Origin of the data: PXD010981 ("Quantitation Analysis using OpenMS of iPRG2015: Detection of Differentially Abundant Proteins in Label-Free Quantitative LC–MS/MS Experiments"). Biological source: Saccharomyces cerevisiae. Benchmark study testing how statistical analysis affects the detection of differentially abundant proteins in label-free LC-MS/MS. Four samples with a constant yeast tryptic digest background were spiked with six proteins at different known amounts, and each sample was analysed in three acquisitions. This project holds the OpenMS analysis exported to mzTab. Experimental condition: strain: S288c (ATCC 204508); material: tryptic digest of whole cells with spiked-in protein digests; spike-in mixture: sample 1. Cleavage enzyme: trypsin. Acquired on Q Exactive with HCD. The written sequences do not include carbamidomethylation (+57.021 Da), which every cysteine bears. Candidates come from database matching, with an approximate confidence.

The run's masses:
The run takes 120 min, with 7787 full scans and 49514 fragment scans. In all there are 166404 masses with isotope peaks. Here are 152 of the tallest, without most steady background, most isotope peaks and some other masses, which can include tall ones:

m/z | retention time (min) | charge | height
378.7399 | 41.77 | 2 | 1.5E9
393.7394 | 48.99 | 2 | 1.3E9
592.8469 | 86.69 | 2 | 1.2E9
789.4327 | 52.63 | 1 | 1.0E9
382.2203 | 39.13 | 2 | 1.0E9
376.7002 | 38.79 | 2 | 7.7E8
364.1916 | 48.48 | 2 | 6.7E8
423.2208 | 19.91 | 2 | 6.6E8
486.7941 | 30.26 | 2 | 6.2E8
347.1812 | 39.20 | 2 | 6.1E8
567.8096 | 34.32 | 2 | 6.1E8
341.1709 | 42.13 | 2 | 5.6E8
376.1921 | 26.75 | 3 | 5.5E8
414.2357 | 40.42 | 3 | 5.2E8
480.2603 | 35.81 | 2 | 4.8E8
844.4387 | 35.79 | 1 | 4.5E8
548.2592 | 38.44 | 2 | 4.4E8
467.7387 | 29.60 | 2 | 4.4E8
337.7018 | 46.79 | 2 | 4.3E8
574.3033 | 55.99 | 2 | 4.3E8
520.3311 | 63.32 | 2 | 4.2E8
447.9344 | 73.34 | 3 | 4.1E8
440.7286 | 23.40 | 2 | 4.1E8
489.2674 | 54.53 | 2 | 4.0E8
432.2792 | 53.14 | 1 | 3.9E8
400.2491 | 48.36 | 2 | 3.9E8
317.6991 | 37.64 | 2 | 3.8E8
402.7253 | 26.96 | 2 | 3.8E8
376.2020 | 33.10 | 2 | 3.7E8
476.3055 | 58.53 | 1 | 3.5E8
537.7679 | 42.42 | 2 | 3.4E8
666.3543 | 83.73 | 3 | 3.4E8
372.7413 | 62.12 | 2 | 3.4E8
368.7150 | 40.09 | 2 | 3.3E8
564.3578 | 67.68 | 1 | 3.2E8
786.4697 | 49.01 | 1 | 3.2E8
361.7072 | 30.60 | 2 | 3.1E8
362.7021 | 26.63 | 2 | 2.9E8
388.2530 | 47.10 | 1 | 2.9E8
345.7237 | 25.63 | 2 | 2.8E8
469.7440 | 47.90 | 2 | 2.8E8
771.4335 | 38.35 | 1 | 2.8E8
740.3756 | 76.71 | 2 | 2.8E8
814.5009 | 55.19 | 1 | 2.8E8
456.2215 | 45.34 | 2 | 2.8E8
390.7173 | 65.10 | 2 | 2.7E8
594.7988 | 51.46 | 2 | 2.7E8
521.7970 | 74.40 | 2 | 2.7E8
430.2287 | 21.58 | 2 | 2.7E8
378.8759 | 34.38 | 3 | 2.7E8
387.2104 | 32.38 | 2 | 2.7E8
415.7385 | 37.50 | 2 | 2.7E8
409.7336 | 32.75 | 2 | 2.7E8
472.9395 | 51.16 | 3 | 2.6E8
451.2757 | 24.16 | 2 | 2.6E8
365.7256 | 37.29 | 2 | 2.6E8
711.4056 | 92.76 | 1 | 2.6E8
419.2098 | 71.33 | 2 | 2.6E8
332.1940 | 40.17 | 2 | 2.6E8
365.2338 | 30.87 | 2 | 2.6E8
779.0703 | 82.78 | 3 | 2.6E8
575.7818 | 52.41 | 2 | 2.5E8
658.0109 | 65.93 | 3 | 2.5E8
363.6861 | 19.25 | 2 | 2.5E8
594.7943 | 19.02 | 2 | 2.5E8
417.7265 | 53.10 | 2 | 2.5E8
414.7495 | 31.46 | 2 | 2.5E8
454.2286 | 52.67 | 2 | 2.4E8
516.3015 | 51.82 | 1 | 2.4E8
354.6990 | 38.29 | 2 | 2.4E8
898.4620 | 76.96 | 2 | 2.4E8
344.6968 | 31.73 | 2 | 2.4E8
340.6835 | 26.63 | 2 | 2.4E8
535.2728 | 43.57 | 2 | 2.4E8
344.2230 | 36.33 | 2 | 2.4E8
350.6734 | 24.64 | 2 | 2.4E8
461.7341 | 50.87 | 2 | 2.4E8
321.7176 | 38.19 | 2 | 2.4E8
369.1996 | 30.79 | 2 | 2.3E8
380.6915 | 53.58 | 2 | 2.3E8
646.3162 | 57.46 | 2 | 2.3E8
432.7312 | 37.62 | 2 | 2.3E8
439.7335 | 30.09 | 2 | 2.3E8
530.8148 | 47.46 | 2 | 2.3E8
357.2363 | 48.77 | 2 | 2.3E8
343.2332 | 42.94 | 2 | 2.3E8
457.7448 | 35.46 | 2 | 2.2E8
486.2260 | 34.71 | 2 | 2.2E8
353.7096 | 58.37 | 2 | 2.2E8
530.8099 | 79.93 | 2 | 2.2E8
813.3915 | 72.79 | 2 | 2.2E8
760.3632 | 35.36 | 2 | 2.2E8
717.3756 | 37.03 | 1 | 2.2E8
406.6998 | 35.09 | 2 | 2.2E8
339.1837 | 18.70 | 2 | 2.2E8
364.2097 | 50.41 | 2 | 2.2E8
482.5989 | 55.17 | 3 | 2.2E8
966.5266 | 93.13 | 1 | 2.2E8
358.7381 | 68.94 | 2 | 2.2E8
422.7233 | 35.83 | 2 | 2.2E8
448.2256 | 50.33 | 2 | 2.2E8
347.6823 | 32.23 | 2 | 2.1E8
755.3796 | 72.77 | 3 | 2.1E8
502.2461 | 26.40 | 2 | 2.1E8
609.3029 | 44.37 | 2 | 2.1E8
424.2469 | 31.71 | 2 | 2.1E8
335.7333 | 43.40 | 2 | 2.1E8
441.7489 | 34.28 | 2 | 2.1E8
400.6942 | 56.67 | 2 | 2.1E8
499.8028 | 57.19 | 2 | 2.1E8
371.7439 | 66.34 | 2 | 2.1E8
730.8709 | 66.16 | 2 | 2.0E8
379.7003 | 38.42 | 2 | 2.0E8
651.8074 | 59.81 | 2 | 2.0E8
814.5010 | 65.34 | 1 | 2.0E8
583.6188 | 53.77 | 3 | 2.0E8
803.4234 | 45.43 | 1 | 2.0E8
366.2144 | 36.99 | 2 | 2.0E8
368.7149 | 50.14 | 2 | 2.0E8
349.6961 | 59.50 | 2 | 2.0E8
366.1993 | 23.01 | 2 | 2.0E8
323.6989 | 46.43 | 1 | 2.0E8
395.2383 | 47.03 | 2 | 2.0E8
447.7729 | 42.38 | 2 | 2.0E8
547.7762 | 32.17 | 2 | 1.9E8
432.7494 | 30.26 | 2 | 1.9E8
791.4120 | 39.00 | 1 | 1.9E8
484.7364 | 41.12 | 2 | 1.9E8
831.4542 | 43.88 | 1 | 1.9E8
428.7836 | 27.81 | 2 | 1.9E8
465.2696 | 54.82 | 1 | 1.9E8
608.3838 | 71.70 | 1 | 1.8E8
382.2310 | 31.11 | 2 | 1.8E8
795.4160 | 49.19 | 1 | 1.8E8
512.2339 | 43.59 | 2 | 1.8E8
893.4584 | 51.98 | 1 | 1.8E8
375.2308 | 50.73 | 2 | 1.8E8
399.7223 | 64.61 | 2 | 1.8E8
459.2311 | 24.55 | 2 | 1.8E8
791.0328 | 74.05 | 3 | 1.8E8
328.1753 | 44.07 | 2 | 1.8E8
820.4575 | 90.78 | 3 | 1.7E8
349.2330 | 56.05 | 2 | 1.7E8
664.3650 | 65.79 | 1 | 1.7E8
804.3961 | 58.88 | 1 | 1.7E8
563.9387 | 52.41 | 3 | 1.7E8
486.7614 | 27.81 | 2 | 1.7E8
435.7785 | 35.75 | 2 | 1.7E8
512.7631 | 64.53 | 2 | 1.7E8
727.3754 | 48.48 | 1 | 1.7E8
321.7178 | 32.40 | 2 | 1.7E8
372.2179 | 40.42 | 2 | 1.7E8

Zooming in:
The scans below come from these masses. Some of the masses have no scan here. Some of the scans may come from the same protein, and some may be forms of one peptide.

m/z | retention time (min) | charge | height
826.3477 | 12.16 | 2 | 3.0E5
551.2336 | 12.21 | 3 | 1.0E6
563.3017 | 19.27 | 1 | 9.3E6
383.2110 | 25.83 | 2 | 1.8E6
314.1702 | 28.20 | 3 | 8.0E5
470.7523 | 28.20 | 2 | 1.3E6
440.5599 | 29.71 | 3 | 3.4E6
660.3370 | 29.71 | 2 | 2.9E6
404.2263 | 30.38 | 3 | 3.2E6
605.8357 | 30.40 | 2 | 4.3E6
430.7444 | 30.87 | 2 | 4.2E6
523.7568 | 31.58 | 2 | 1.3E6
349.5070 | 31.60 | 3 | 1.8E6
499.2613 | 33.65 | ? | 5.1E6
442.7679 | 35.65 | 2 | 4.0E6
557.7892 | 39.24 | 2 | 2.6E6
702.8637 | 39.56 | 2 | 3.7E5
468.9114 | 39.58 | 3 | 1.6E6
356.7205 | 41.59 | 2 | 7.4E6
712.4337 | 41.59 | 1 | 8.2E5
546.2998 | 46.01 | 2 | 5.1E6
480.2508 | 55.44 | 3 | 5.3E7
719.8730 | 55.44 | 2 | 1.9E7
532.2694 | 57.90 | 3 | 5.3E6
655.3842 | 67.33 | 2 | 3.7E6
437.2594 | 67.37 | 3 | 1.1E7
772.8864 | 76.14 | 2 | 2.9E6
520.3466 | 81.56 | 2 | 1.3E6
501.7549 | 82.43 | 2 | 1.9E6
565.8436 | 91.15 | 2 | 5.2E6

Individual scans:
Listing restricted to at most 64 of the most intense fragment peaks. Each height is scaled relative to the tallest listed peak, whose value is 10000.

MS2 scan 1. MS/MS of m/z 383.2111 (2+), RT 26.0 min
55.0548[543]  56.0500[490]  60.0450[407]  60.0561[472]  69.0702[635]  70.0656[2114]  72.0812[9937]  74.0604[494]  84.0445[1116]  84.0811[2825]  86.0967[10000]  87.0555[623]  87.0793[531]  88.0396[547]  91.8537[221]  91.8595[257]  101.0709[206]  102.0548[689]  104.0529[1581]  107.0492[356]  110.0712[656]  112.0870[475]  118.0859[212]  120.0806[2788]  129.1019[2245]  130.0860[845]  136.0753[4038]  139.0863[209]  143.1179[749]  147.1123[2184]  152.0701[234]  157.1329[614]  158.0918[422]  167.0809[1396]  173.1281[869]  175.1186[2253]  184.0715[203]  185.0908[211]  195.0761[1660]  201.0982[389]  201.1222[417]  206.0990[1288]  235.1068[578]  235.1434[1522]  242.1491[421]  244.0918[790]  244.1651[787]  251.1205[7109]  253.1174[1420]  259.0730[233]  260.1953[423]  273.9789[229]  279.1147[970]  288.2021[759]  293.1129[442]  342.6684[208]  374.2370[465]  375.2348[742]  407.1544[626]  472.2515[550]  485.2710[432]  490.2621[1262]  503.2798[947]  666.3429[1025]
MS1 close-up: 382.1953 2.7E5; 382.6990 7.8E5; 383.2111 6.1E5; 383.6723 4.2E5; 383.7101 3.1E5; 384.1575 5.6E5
Proposed peptide: unknown

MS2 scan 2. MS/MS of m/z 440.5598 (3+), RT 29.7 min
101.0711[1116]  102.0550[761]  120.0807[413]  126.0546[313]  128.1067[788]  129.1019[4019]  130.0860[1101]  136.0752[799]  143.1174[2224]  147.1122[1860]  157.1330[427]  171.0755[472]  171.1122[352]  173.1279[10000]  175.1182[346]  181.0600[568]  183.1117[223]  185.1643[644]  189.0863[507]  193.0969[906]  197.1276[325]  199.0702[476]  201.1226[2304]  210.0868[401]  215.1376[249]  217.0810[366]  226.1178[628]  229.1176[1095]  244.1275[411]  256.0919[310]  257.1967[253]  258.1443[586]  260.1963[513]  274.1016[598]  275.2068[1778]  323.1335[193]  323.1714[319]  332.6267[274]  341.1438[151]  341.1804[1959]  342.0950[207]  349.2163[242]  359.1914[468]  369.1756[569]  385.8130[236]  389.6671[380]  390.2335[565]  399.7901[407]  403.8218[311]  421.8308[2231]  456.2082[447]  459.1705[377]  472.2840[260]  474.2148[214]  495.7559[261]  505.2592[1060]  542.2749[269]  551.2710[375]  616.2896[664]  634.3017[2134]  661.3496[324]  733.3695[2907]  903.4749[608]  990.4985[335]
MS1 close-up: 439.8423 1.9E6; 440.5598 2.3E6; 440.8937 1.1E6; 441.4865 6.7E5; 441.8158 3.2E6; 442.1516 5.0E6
Proposed peptide: TVESGIVEDDKK (0.99)
Annotated peaks: 173.1279: a_2, 129.1019: y_1-H2O, 733.3695: y_6, 201.1226: b_2, 143.1174: GI-CO internal, 634.3017: y_5, 147.1122: y_1, 275.2068: y_2, 130.0860: y_1-NH3, 229.1176: VE internal, 505.2592: y_4, 102.0550: Imm-E, 616.2896: y_5-H2O, 903.4749: y_8, 274.1016: ESG internal, 258.1443: SGI internal, 390.2335: y_3, 189.0863: ES-CO internal, 199.0702: ES-H2O internal, 456.2082: b_5-H2O, 244.1275: y_4-H2O 2+, 459.1705: VEDD internal, 551.2710: y_10-H2O 2+, 217.0810: ES internal, 171.1122: GI internal, 990.4985: y_9, 256.0919: ESG-H2O internal, 495.7559: y_9 2+, 257.1967: y_2-H2O, 183.1117: b_2-H2O, 474.2148: b_5

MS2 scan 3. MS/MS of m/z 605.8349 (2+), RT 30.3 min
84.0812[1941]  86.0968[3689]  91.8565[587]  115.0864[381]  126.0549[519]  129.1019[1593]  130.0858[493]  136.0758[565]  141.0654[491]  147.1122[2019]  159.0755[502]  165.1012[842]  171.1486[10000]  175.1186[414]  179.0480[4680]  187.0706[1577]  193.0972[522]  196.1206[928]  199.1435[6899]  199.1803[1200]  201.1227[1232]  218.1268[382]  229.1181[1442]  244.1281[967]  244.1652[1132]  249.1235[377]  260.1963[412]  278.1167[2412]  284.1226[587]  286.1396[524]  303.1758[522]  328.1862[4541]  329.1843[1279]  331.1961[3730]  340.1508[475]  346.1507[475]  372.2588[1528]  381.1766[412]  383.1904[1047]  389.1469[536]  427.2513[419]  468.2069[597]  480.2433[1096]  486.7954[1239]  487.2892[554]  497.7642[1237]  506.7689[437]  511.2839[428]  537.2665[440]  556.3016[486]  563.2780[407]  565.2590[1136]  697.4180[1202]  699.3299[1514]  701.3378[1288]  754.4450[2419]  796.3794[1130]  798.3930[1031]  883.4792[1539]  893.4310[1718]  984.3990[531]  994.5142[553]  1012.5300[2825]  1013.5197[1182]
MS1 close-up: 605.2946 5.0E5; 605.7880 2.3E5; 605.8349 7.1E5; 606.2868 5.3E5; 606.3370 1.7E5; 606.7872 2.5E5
Proposed peptide: VVEEGPIDKPK (0.99)
Annotated peaks: 171.1486: a_2, 199.1435: b_2, 328.1862: b_3, 86.0968: Imm-L/I, 1012.5300: y_9, 754.4450: y_7, 147.1122: y_1, 84.0812: Imm-K-NH3, 129.1019: y_1-H2O, 187.0706: EG internal, 883.4792: y_8, 372.2588: y_3, 229.1181: VE internal, 497.7642: y_9-H2O 2+, 201.1227: VE-CO internal, 697.4180: y_6, 244.1652: y_2, 383.1904: GPID internal, 244.1281: DK internal, 284.1226: EGP internal, 487.2892: y_4, 994.5142: y_9-H2O, 159.0755: EG-CO internal, 130.0858: y_1-NH3, 556.3016: y_10 2+, 506.7689: y_9 2+

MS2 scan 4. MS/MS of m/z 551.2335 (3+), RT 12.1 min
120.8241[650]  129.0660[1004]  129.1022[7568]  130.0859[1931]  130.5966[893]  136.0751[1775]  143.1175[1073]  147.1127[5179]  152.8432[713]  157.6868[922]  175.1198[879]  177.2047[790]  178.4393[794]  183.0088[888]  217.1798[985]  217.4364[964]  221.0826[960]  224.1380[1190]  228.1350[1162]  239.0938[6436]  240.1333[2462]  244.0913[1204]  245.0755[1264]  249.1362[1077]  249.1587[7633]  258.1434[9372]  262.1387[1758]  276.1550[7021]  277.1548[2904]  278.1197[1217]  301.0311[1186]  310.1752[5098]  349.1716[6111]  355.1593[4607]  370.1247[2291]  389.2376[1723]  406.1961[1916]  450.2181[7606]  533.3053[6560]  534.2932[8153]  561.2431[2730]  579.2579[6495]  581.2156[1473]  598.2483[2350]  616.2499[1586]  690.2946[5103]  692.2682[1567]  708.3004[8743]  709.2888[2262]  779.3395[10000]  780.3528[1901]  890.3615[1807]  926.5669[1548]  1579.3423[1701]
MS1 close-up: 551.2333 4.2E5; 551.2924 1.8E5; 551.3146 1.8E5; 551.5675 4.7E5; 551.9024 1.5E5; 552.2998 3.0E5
Proposed peptide: EKDQDEQAEETSDK (0.99)
Annotated peaks: 779.3395: y_7, 258.1434: b_2, 708.3004: y_6, 450.2181: y_4, 129.1022: y_1-H2O, 579.2579: y_5, 349.1716: y_3, 147.1127: y_1, 690.2946: y_6-H2O, 355.1593: b_3-H2O, 561.2431: y_5-H2O, 240.1333: b_2-H2O, 598.2483: b_5-H2O, 130.0859: y_1-NH3, 890.3615: y_8-NH3, 262.1387: y_2, 616.2499: b_5, 245.0755: DE internal, 244.0913: DQ internal

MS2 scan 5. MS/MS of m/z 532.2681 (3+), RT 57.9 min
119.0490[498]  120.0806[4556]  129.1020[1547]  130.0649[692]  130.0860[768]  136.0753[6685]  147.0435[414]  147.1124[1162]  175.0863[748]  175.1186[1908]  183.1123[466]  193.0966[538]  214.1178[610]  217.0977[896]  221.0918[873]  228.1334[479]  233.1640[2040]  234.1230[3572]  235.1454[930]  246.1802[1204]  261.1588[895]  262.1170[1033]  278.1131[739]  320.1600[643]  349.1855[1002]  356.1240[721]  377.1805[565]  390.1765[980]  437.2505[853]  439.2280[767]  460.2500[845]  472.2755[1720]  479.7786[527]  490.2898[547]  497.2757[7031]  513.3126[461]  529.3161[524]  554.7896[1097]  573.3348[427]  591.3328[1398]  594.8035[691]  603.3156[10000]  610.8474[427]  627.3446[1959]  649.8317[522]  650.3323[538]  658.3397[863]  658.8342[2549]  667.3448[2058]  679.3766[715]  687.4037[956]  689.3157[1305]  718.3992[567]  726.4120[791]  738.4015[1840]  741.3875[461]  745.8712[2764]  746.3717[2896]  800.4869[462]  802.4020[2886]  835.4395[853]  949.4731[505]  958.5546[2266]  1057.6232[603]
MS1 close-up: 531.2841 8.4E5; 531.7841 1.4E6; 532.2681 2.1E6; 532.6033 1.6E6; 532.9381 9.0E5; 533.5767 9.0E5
Proposed peptide: NFQPDTGRIEVYR (0.50); or NFQPDTGRLEVYR (0.50)
Leucine and isoleucine cannot be told apart here.
Annotated peaks (top candidate): 603.3156: y_10 2+, 497.2757: y_8 2+, 136.0753: Imm-Y, 120.0806: Imm-F, 234.1230: a_2, 658.8342: y_11-NH3 2+, 667.3448: y_11 2+, 175.1186: y_1, 554.7896: y_9 2+, 262.1170: b_2, 390.1765: b_3, 658.3397: y_11-H2O 2+, 437.2505: y_3, 679.3766: y_5, 594.8035: y_10-NH3 2+

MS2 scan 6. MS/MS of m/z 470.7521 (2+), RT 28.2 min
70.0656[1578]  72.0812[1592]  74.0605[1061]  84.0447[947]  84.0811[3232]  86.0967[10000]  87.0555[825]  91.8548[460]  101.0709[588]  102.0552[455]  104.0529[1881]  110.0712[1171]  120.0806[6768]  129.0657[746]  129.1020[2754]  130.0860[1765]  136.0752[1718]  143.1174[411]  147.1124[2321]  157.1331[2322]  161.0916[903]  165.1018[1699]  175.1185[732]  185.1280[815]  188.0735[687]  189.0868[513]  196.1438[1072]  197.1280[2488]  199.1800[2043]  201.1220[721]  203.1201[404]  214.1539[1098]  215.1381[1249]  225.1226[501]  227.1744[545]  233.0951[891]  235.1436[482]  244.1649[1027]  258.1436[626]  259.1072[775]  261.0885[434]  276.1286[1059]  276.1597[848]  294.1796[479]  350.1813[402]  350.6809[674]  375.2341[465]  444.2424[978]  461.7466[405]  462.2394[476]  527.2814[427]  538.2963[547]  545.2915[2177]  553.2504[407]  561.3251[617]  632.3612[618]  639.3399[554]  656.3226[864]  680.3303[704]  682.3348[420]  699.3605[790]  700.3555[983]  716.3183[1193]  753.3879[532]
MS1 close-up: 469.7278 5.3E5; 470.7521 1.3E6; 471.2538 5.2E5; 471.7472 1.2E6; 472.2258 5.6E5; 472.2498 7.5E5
Proposed peptide: QIGPNHFK (0.95)
Annotated peaks: 86.0967: Imm-L/I, 120.0806: Imm-F, 84.0811: Imm-K-NH3, 129.1020: y_1-H2O, 147.1124: y_1, 545.2915: y_4, 130.0860: y_1-NH3, 70.0656: Imm-P, 110.0712: Imm-H, 214.1539: a_2, 84.0447: Imm-Q-NH3, 87.0555: Imm-N, 699.3605: y_6, 101.0709: a_1, 225.1226: b_2-NH3, 294.1796: y_2, 462.2394: precursor-NH3 2+, 682.3348: y_6-NH3, 461.7466: precursor-H2O 2+, 350.1813: y_6 2+

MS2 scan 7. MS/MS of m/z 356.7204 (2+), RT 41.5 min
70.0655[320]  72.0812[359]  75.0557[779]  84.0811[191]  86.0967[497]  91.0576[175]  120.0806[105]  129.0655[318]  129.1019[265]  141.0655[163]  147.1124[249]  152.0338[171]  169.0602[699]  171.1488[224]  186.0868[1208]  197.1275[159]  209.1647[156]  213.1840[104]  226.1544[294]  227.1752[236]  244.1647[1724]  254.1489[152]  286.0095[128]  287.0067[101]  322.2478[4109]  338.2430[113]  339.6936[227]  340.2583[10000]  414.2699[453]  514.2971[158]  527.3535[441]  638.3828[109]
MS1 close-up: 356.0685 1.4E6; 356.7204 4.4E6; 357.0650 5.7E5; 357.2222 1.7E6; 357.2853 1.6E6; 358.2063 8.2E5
Proposed peptide: GQIGLPK (0.98)
Annotated peaks: 244.1647: y_2, 186.0868: b_2, 169.0602: b_2-NH3, 86.0967: Imm-L/I, 414.2699: y_4, 527.3535: y_5, 70.0655: Imm-P, 226.1544: y_2-H2O, 129.1019: y_1-H2O, 147.1124: y_1, 84.0811: Imm-K-NH3, 638.3828: y_6-NH3

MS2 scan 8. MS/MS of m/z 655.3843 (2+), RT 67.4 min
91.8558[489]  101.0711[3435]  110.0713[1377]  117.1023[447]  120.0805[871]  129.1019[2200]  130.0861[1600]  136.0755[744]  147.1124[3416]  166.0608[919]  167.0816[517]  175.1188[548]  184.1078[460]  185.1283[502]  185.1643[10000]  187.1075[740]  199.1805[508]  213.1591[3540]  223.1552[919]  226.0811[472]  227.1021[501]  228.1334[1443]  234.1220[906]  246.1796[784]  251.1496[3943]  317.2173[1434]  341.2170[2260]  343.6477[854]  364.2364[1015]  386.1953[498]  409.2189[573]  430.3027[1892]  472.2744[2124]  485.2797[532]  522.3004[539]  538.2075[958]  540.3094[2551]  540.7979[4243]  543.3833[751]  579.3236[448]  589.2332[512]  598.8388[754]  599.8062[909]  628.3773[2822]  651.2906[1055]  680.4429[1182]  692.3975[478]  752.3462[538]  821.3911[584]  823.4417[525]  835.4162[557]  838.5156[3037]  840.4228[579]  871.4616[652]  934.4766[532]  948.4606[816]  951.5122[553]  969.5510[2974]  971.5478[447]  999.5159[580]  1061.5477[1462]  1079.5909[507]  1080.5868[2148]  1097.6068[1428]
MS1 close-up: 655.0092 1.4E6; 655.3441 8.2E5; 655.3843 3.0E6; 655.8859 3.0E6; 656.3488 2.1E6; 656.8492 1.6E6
Proposed peptide: IVQMGTHILGIK (0.99)
Annotated peaks: 185.1643: a_2, 540.7979: y_10-NH3 2+, 251.1496: HI internal, 213.1591: b_2, 101.0711: Imm-Q, 147.1124: y_1, 838.5156: y_8, 969.5510: y_9, 341.2170: b_3, 129.1019: y_1-H2O, 1080.5868: y_10-NH3, 430.3027: y_4, 130.0861: y_1-NH3, 228.1334: VQ internal, 317.2173: y_3, 1097.6068: y_10, 110.0713: Imm-H, 680.4429: y_6, 223.1552: HI-CO internal, 598.8388: y_11 2+, 543.3833: y_5, 409.2189: GTHI internal, 485.2797: y_9 2+, 1079.5909: y_10-H2O

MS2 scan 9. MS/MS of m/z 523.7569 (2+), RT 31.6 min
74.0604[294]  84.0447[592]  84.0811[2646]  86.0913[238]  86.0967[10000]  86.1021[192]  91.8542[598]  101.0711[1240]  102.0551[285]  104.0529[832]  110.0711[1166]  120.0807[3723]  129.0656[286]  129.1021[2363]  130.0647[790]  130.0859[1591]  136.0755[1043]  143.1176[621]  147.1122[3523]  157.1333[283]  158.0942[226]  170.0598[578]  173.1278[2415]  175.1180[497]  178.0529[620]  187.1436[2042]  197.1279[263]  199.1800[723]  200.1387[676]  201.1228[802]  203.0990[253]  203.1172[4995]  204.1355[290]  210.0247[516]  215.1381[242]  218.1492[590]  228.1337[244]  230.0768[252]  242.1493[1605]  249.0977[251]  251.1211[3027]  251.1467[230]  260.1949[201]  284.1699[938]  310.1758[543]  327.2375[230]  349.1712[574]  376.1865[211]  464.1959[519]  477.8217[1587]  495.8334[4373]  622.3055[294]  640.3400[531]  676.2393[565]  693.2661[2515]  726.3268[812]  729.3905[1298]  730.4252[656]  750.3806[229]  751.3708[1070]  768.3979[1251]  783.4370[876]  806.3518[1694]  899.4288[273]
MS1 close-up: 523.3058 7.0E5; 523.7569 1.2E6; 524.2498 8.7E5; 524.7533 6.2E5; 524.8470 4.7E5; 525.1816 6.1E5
Proposed peptide: FMQENLHK (0.98)
Annotated peaks: 86.0967: Imm-L/I, 120.0807: Imm-F, 147.1122: y_1, 251.1211: a_2, 84.0811: Imm-K-NH3, 129.1021: y_1-H2O, 130.0859: y_1-NH3, 768.3979: y_6, 101.0711: Imm-Q, 110.0711: Imm-H, 751.3708: y_6-NH3, 284.1699: y_2, 104.0529: Imm-M, 84.0447: Imm-E-H2O, 640.3400: y_5, 102.0551: Imm-E, 899.4288: y_7, 750.3806: y_6-H2O, 376.1865: y_6-NH3 2+

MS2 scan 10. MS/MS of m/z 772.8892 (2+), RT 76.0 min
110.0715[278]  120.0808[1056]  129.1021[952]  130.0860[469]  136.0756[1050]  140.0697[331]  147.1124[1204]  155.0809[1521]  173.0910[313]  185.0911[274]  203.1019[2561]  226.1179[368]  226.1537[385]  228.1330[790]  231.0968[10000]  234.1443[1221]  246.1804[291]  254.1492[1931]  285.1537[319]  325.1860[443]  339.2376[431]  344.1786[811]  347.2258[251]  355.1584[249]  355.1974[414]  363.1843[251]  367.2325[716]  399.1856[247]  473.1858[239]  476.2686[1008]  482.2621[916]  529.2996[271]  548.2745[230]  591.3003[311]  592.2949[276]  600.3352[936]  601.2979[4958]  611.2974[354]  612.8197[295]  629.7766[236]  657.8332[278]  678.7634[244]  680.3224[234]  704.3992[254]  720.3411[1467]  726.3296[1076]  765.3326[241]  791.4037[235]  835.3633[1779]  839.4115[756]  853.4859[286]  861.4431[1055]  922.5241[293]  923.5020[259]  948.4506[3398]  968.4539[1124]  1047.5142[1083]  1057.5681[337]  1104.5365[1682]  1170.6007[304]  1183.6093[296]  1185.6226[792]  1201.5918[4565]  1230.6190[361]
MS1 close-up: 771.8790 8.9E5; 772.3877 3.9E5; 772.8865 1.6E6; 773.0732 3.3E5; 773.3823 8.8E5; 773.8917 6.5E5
Proposed peptide: TELPGVLDEDLESK (0.99)
Annotated peaks: 231.0968: b_2, 601.2979: y_11 2+, 1201.5918: y_11, 948.4506: y_8, 203.1019: a_2, 254.1492: PGV internal, 835.3633: y_7, 1104.5365: y_10, 155.0809: PG internal, 720.3411: y_6, 234.1443: y_2, 147.1124: y_1, 1047.5142: y_9, 476.2686: y_4, 129.1021: y_1-H2O, 482.2621: PGVLD internal, 344.1786: b_3, 367.2325: LPGV internal, 130.0860: y_1-NH3, 611.2974: PGVLDE internal, 591.3003: y_5, 657.8332: y_12 2+, 592.2949: y_11-H2O 2+, 363.1843: y_3, 473.1858: LDED internal

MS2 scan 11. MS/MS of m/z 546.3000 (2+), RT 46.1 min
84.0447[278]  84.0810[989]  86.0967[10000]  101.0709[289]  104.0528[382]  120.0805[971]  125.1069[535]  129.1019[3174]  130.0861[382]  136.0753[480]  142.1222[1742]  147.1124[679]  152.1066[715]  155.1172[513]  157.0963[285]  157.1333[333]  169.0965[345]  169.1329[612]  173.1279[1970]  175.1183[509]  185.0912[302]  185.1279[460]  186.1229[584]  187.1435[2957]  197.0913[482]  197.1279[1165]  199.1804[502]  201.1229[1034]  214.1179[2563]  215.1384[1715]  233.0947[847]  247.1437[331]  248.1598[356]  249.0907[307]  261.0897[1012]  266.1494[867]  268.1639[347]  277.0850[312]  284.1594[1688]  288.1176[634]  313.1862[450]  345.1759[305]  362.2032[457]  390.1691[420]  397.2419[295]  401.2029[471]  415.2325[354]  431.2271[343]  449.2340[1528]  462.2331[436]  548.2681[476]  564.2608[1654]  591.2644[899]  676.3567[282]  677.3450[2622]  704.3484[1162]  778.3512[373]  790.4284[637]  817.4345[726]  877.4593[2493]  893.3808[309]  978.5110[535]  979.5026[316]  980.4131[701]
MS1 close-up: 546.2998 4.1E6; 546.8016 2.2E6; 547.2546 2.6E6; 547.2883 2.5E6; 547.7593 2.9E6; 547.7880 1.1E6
Proposed peptide: LTSIIDSNTK (0.99)
Annotated peaks: 86.0967: Imm-L/I, 129.1019: y_1-H2O, 187.1435: a_2, 677.3450: y_6, 877.4593: y_8, 173.1279: SI-CO internal, 215.1384: b_2, 284.1594: b_3-H2O, 564.2608: y_5, 449.2340: y_4, 197.1279: b_2-H2O, 201.1229: SI internal, 84.0810: Imm-K-NH3, 147.1124: y_1, 790.4284: y_7, 978.5110: y_9, 362.2032: y_3, 130.0861: y_1-NH3, 248.1598: y_2, 431.2271: y_4-H2O, 345.1759: y_3-NH3, 397.2419: b_4-H2O

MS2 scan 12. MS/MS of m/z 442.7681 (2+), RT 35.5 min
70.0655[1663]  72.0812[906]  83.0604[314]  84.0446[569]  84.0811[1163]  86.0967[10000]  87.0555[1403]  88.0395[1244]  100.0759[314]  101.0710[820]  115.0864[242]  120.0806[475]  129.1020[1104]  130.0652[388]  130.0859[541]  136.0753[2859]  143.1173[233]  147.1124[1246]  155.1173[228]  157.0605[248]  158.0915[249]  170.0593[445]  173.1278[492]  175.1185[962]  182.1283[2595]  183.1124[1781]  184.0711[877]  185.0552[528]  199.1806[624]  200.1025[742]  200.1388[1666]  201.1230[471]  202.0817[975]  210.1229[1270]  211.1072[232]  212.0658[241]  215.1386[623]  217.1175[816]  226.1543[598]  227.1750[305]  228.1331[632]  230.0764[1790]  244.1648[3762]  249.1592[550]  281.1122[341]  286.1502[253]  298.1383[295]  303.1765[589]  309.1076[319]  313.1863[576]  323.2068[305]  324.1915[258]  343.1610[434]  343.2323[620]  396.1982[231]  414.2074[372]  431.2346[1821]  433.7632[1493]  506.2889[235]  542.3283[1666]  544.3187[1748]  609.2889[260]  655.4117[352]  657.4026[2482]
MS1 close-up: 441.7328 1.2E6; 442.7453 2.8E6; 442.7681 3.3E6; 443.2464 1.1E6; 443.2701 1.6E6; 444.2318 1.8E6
Proposed peptide: QVLLQQR (0.99)
Annotated peaks: 86.0967: Imm-L/I, 657.4026: y_5, 431.2346: y_3, 544.3187: y_4, 200.1388: a_2, 433.7632: precursor-H2O 2+, 210.1229: b_2-H2O, 175.1185: y_1, 72.0812: Imm-V, 101.0710: a_1, 228.1331: b_2, 199.1806: LL-CO internal, 303.1765: y_2, 84.0446: Imm-Q-NH3, 414.2074: y_3-NH3, 323.2068: b_3-H2O, 227.1750: LL internal, 324.1915: b_3-NH3, 286.1502: y_2-NH3, 158.0915: y_1-NH3, 211.1072: b_2-NH3

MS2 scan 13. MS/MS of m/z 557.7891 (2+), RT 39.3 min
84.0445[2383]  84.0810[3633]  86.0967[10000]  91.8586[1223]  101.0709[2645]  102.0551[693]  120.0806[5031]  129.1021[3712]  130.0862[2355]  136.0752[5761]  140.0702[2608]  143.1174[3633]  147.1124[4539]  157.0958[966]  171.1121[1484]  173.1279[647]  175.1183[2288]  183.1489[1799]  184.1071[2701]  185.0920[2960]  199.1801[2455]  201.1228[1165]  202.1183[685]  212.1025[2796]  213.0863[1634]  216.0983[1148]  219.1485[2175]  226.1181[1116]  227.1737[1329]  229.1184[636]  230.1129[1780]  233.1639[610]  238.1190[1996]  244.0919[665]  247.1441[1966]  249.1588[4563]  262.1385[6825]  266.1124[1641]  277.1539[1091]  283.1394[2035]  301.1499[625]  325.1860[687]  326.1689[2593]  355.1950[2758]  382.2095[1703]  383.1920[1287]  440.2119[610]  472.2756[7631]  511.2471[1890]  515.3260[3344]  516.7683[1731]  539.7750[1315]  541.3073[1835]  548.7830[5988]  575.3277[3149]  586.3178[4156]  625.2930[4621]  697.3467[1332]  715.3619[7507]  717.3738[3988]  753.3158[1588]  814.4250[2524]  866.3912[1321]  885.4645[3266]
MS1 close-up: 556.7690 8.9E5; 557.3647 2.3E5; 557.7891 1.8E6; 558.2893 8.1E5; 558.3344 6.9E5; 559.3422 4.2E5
Proposed peptide: QTAVENPIDK (0.99)
Annotated peaks: 86.0967: Imm-L/I, 472.2756: y_4, 715.3619: y_6, 262.1385: y_2, 548.7830: precursor-H2O 2+, 625.2930: b_6-H2O, 147.1124: y_1, 586.3178: y_5, 129.1021: y_1-H2O, 84.0810: Imm-K-NH3, 143.1174: AV-CO internal, 885.4645: y_8, 212.1025: b_2-H2O, 101.0709: a_1, 326.1689: PID internal, 814.4250: y_7, 84.0445: Imm-E-H2O, 130.0862: y_1-NH3, 283.1394: b_3-H2O, 511.2471: b_5-H2O, 230.1129: b_2, 382.2095: b_4-H2O, 213.0863: b_2-NH3, 171.1121: AV internal, 697.3467: y_6-H2O, 383.1920: b_4-NH3, 201.1228: VE-CO internal, 216.0983: EN-CO internal, 102.0551: Imm-E, 325.1860: NPI internal, 202.1183: a_2, 244.0919: EN internal, 229.1184: VE internal, 301.1499: b_3, 440.2119: VENP internal

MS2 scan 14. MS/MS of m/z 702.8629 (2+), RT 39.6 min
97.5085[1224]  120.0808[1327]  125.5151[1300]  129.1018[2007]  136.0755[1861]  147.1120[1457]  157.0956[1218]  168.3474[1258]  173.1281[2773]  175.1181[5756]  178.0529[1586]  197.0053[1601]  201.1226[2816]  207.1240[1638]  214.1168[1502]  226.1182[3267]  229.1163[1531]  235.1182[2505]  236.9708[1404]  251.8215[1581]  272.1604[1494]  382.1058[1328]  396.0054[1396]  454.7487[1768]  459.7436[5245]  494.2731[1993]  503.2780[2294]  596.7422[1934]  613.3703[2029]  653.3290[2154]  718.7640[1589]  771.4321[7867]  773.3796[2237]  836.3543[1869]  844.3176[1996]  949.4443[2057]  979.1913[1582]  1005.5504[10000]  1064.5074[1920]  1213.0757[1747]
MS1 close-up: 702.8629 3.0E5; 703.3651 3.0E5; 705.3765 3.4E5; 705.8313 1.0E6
Proposed peptide: VNGEPHGTPEIVR (0.95)
Annotated peaks: 1005.5504: y_9, 771.4321: y_7, 175.1181: y_1, 503.2780: y_9 2+, 653.3290: y_12 2+, 613.3703: y_5, 494.2731: y_9-H2O 2+, 454.7487: y_8 2+, 214.1168: b_2

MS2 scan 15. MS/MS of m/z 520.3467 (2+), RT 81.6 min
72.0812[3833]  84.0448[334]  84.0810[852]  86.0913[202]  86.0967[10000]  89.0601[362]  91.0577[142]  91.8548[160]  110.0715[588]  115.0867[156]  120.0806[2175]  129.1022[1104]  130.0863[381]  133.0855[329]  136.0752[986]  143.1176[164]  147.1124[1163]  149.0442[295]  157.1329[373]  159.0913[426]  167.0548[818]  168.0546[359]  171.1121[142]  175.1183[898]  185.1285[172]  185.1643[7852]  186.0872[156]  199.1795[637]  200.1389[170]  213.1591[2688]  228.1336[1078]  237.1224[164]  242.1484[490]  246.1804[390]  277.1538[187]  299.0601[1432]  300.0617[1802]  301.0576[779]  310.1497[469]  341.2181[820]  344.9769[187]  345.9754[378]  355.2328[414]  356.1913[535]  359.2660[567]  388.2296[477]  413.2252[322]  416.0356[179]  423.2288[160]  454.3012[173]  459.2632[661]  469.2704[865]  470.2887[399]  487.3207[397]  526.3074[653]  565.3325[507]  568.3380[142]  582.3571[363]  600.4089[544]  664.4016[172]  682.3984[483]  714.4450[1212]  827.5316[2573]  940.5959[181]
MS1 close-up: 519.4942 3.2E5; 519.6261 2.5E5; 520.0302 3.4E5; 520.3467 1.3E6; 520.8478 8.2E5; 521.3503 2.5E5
Proposed peptide: VILNIQLVK (0.99)
Annotated peaks: 86.0967: Imm-L/I, 185.1643: a_2, 72.0812: Imm-V, 213.1591: b_2, 827.5316: y_7, 714.4450: y_6, 147.1124: y_1, 129.1022: y_1-H2O, 228.1336: LN internal, 84.0810: Imm-K-NH3, 341.2181: ILN internal, 359.2660: y_3, 600.4089: y_5, 356.1913: NIQ internal, 242.1484: IQ internal, 355.2328: IQL internal, 487.3207: y_4, 246.1804: y_2, 130.0863: y_1-NH3, 84.0448: Imm-Q-NH3, 454.3012: ILNI internal, 664.4016: b_6-NH3, 200.1389: LN-CO internal

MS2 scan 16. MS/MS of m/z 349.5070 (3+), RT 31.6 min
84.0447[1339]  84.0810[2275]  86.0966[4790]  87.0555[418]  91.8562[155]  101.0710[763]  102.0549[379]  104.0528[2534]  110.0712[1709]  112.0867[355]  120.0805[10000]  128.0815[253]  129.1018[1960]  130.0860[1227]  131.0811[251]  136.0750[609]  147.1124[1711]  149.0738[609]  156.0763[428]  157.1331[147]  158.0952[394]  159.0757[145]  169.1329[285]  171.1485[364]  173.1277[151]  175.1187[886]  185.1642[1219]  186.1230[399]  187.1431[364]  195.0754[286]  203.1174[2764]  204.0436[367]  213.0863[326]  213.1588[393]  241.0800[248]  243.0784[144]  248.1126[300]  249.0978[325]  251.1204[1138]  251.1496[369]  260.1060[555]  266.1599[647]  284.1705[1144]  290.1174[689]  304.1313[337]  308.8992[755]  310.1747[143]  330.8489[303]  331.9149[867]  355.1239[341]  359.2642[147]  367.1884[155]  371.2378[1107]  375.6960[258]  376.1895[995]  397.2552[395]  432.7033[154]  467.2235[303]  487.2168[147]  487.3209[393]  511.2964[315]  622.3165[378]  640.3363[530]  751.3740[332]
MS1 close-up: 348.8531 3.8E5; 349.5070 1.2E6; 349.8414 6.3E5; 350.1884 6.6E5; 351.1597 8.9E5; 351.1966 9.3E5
Same neutral mass as scan 9, in a different charge state and at about the same time. Recurring here: scan 9's y_1, y_2 and y_5.
Proposed peptide: FMQENLHK (0.99)
Annotated peaks: 120.0805: Imm-F, 86.0966: Imm-L/I, 104.0528: Imm-M, 84.0810: Imm-K-NH3, 129.1018: y_1-H2O, 147.1124: y_1, 110.0712: Imm-H, 84.0447: Imm-E-H2O, 130.0860: y_1-NH3, 284.1705: y_2, 251.1204: a_2, 376.1895: y_6-NH3 2+, 101.0710: Imm-Q, 266.1599: y_2-H2O, 260.1060: MQ internal, 640.3363: y_5, 87.0555: Imm-N, 397.2552: y_3, 102.0549: Imm-E, 251.1496: LH internal, 751.3740: y_6-NH3, 511.2964: y_4, 375.6960: y_6-H2O 2+

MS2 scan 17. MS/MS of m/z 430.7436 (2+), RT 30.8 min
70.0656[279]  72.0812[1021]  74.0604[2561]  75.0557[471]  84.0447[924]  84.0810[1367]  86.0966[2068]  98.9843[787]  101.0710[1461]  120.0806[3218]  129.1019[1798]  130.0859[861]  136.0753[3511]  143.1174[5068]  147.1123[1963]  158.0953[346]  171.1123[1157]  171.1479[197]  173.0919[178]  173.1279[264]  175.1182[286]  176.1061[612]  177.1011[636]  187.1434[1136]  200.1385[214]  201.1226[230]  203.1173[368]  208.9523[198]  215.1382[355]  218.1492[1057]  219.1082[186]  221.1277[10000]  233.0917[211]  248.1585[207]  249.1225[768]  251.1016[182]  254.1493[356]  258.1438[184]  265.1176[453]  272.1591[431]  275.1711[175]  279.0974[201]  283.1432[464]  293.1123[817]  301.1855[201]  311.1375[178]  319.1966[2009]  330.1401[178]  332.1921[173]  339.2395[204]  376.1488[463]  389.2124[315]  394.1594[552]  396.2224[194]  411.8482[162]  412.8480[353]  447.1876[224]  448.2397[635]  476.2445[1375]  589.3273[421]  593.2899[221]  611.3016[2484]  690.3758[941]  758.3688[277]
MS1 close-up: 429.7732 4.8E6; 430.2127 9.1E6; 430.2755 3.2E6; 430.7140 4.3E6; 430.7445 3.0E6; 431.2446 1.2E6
Proposed peptide: GITLSGGQK (0.99)
Annotated peaks: 143.1174: a_2, 74.0604: Imm-T, 86.0966: Imm-L/I, 147.1123: y_1, 129.1019: y_1-H2O, 101.0710: Imm-Q, 476.2445: y_5, 84.0810: Imm-K-NH3, 171.1123: b_2, 690.3758: y_7, 84.0447: Imm-Q-NH3, 130.0859: y_1-NH3, 272.1591: b_3, 589.3273: y_6, 254.1493: b_3-H2O, 389.2124: y_4, 258.1438: y_2-NH3, 330.1401: SGGQ internal, 275.1711: y_2, 332.1921: y_3

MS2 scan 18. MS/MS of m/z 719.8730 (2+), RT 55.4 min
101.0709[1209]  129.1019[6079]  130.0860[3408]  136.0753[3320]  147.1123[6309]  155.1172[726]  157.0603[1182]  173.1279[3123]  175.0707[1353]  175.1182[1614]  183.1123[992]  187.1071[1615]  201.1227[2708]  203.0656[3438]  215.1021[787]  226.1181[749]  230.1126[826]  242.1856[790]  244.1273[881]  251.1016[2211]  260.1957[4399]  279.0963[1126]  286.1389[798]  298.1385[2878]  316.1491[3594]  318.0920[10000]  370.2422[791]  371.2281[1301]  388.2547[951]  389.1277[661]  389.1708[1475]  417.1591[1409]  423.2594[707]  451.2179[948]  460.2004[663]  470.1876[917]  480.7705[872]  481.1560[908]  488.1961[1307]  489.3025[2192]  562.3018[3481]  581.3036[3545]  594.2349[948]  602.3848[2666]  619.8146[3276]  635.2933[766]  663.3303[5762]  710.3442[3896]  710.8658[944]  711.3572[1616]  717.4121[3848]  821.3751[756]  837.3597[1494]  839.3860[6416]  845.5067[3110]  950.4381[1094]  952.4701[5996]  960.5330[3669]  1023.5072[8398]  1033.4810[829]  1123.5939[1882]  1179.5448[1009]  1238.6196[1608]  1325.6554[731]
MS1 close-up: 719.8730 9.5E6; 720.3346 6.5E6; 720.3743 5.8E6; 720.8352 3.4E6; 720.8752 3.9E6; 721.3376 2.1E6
Proposed peptide: LSDYDKDLTQLK (0.99)
Annotated peaks: 147.1123: y_1, 129.1019: y_1-H2O, 663.3303: y_11 2+, 260.1957: y_2, 717.4121: y_6, 960.5330: y_8, 316.1491: b_3, 562.3018: y_9 2+, 203.0656: SD internal, 130.0860: y_1-NH3, 136.0753: Imm-Y, 619.8146: y_10 2+, 173.1279: a_2, 845.5067: y_7, 298.1385: b_3-H2O, 201.1227: b_2, 602.3848: y_5, 251.1016: DY-CO internal, 489.3025: y_4, 1123.5939: y_9, 711.3572: precursor-NH3 2+, 1238.6196: y_10, 837.3597: b_7, 175.0707: SD-CO internal, 371.2281: y_3-NH3, 101.0709: Imm-Q, 279.0963: DY internal, 950.4381: b_8, 1179.5448: b_10, 183.1123: b_2-H2O, 388.2547: y_3, 594.2349: b_5, 710.8658: precursor-H2O 2+, 481.1560: SDYD internal, 244.1273: DK internal, 480.7705: y_8 2+, 1033.4810: b_9-H2O, 230.1126: TQ internal, 370.2422: y_3-H2O, 242.1856: y_2-H2O, 1325.6554: y_11, 423.2594: y_7 2+

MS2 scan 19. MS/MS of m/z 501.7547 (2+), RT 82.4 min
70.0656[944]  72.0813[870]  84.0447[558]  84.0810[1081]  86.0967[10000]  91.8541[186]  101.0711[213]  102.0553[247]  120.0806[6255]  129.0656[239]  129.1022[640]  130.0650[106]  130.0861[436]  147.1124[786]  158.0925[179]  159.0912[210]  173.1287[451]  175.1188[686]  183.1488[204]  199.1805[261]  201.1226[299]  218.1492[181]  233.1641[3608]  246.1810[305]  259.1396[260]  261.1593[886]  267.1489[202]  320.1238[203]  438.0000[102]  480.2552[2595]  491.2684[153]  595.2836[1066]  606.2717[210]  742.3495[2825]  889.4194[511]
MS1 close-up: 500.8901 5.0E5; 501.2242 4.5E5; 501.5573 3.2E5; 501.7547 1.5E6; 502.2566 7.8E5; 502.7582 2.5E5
Proposed peptide: LFFDGFTR (0.99)
Annotated peaks: 86.0967: Imm-L/I, 120.0806: Imm-F, 233.1641: a_2, 742.3495: y_6, 480.2552: y_4, 595.2836: y_5, 261.1593: b_2, 175.1188: y_1, 889.4194: y_7, 259.1396: y_2-NH3, 320.1238: FDG internal, 158.0925: y_1-NH3

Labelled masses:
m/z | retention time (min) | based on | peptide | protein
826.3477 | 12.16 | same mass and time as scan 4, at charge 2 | EKDQDEQAEETSDK | YRB2
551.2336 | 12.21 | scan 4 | EKDQDEQAEETSDK | YRB2
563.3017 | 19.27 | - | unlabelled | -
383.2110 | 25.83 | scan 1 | unlabelled | -
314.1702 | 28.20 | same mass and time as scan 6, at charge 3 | QIGPNHFK | SVL3
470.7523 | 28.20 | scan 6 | QIGPNHFK | SVL3
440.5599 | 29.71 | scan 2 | TVESGIVEDDKK | YRB2
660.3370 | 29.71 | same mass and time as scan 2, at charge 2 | TVESGIVEDDKK | YRB2
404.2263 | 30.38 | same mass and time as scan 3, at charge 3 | VVEEGPIDKPK | NMT1
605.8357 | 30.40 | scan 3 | VVEEGPIDKPK | NMT1
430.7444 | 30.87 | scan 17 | GITLSGGQK | YBT1 (or a close relative)
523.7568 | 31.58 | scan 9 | FMQENLHK | YBT1
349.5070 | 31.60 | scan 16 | FMQENLHK | YBT1
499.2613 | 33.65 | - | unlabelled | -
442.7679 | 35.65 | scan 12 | QVLLQQR | TMA16
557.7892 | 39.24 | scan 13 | QTAVENPIDK | YRB2
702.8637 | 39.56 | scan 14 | VNGEPHGTPEIVR | YBT1
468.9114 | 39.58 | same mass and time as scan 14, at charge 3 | VNGEPHGTPEIVR | YBT1
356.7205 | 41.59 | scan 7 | GQIGLPK | PYC2 (or a close relative)
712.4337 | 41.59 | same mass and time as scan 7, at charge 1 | GQIGLPK | PYC2 (or a close relative)
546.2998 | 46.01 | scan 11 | LTSIIDSNTK | SVL3
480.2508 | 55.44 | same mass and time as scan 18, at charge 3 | LSDYDKDLTQLK | HOM6
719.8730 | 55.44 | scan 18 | LSDYDKDLTQLK | HOM6
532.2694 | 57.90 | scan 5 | NFQPDTGRIEVYR (I or L uncertain) | PYC2 (or a close relative)
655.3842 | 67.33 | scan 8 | IVQMGTHILGIK | PYC2 (or a close relative)
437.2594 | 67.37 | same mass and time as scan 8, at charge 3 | IVQMGTHILGIK | PYC2 (or a close relative)
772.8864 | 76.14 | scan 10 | TELPGVLDEDLESK | PUS1
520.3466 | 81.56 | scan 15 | VILNIQLVK | YRB2
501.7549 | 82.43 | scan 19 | LFFDGFTR | YLR287C
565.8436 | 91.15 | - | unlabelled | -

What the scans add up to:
- Scans 2, 4, 13 and 15: 4 peptides of Ran-specific GTPase-activating protein 2 (YRB2, P40517). These scans cover residues 18-27, 37-50, 83-94 and 264-272 of its 327 residues.
- Scans 5, 7 and 8: 3 peptides of Pyruvate carboxylase 2 (PYC2, P32327). These scans cover residues 371-383, 501-507 and 724-735 of its 1180 residues. Each could also come from a close relative.
- Scans 6 and 11: 2 peptides of Styryl dye vacuolar localization protein 3 (SVL3, Q03088). These scans cover residues 100-109 and 146-153 of its 825 residues.
- Scans 9, 14, 16 and 17: 3 peptides of ATP-dependent bile acid permease (YBT1, P32386). These scans cover residues 118-130, 832-840 and 1263-1270 of its 1661 residues. 1 of the peptides could also come from a close relative.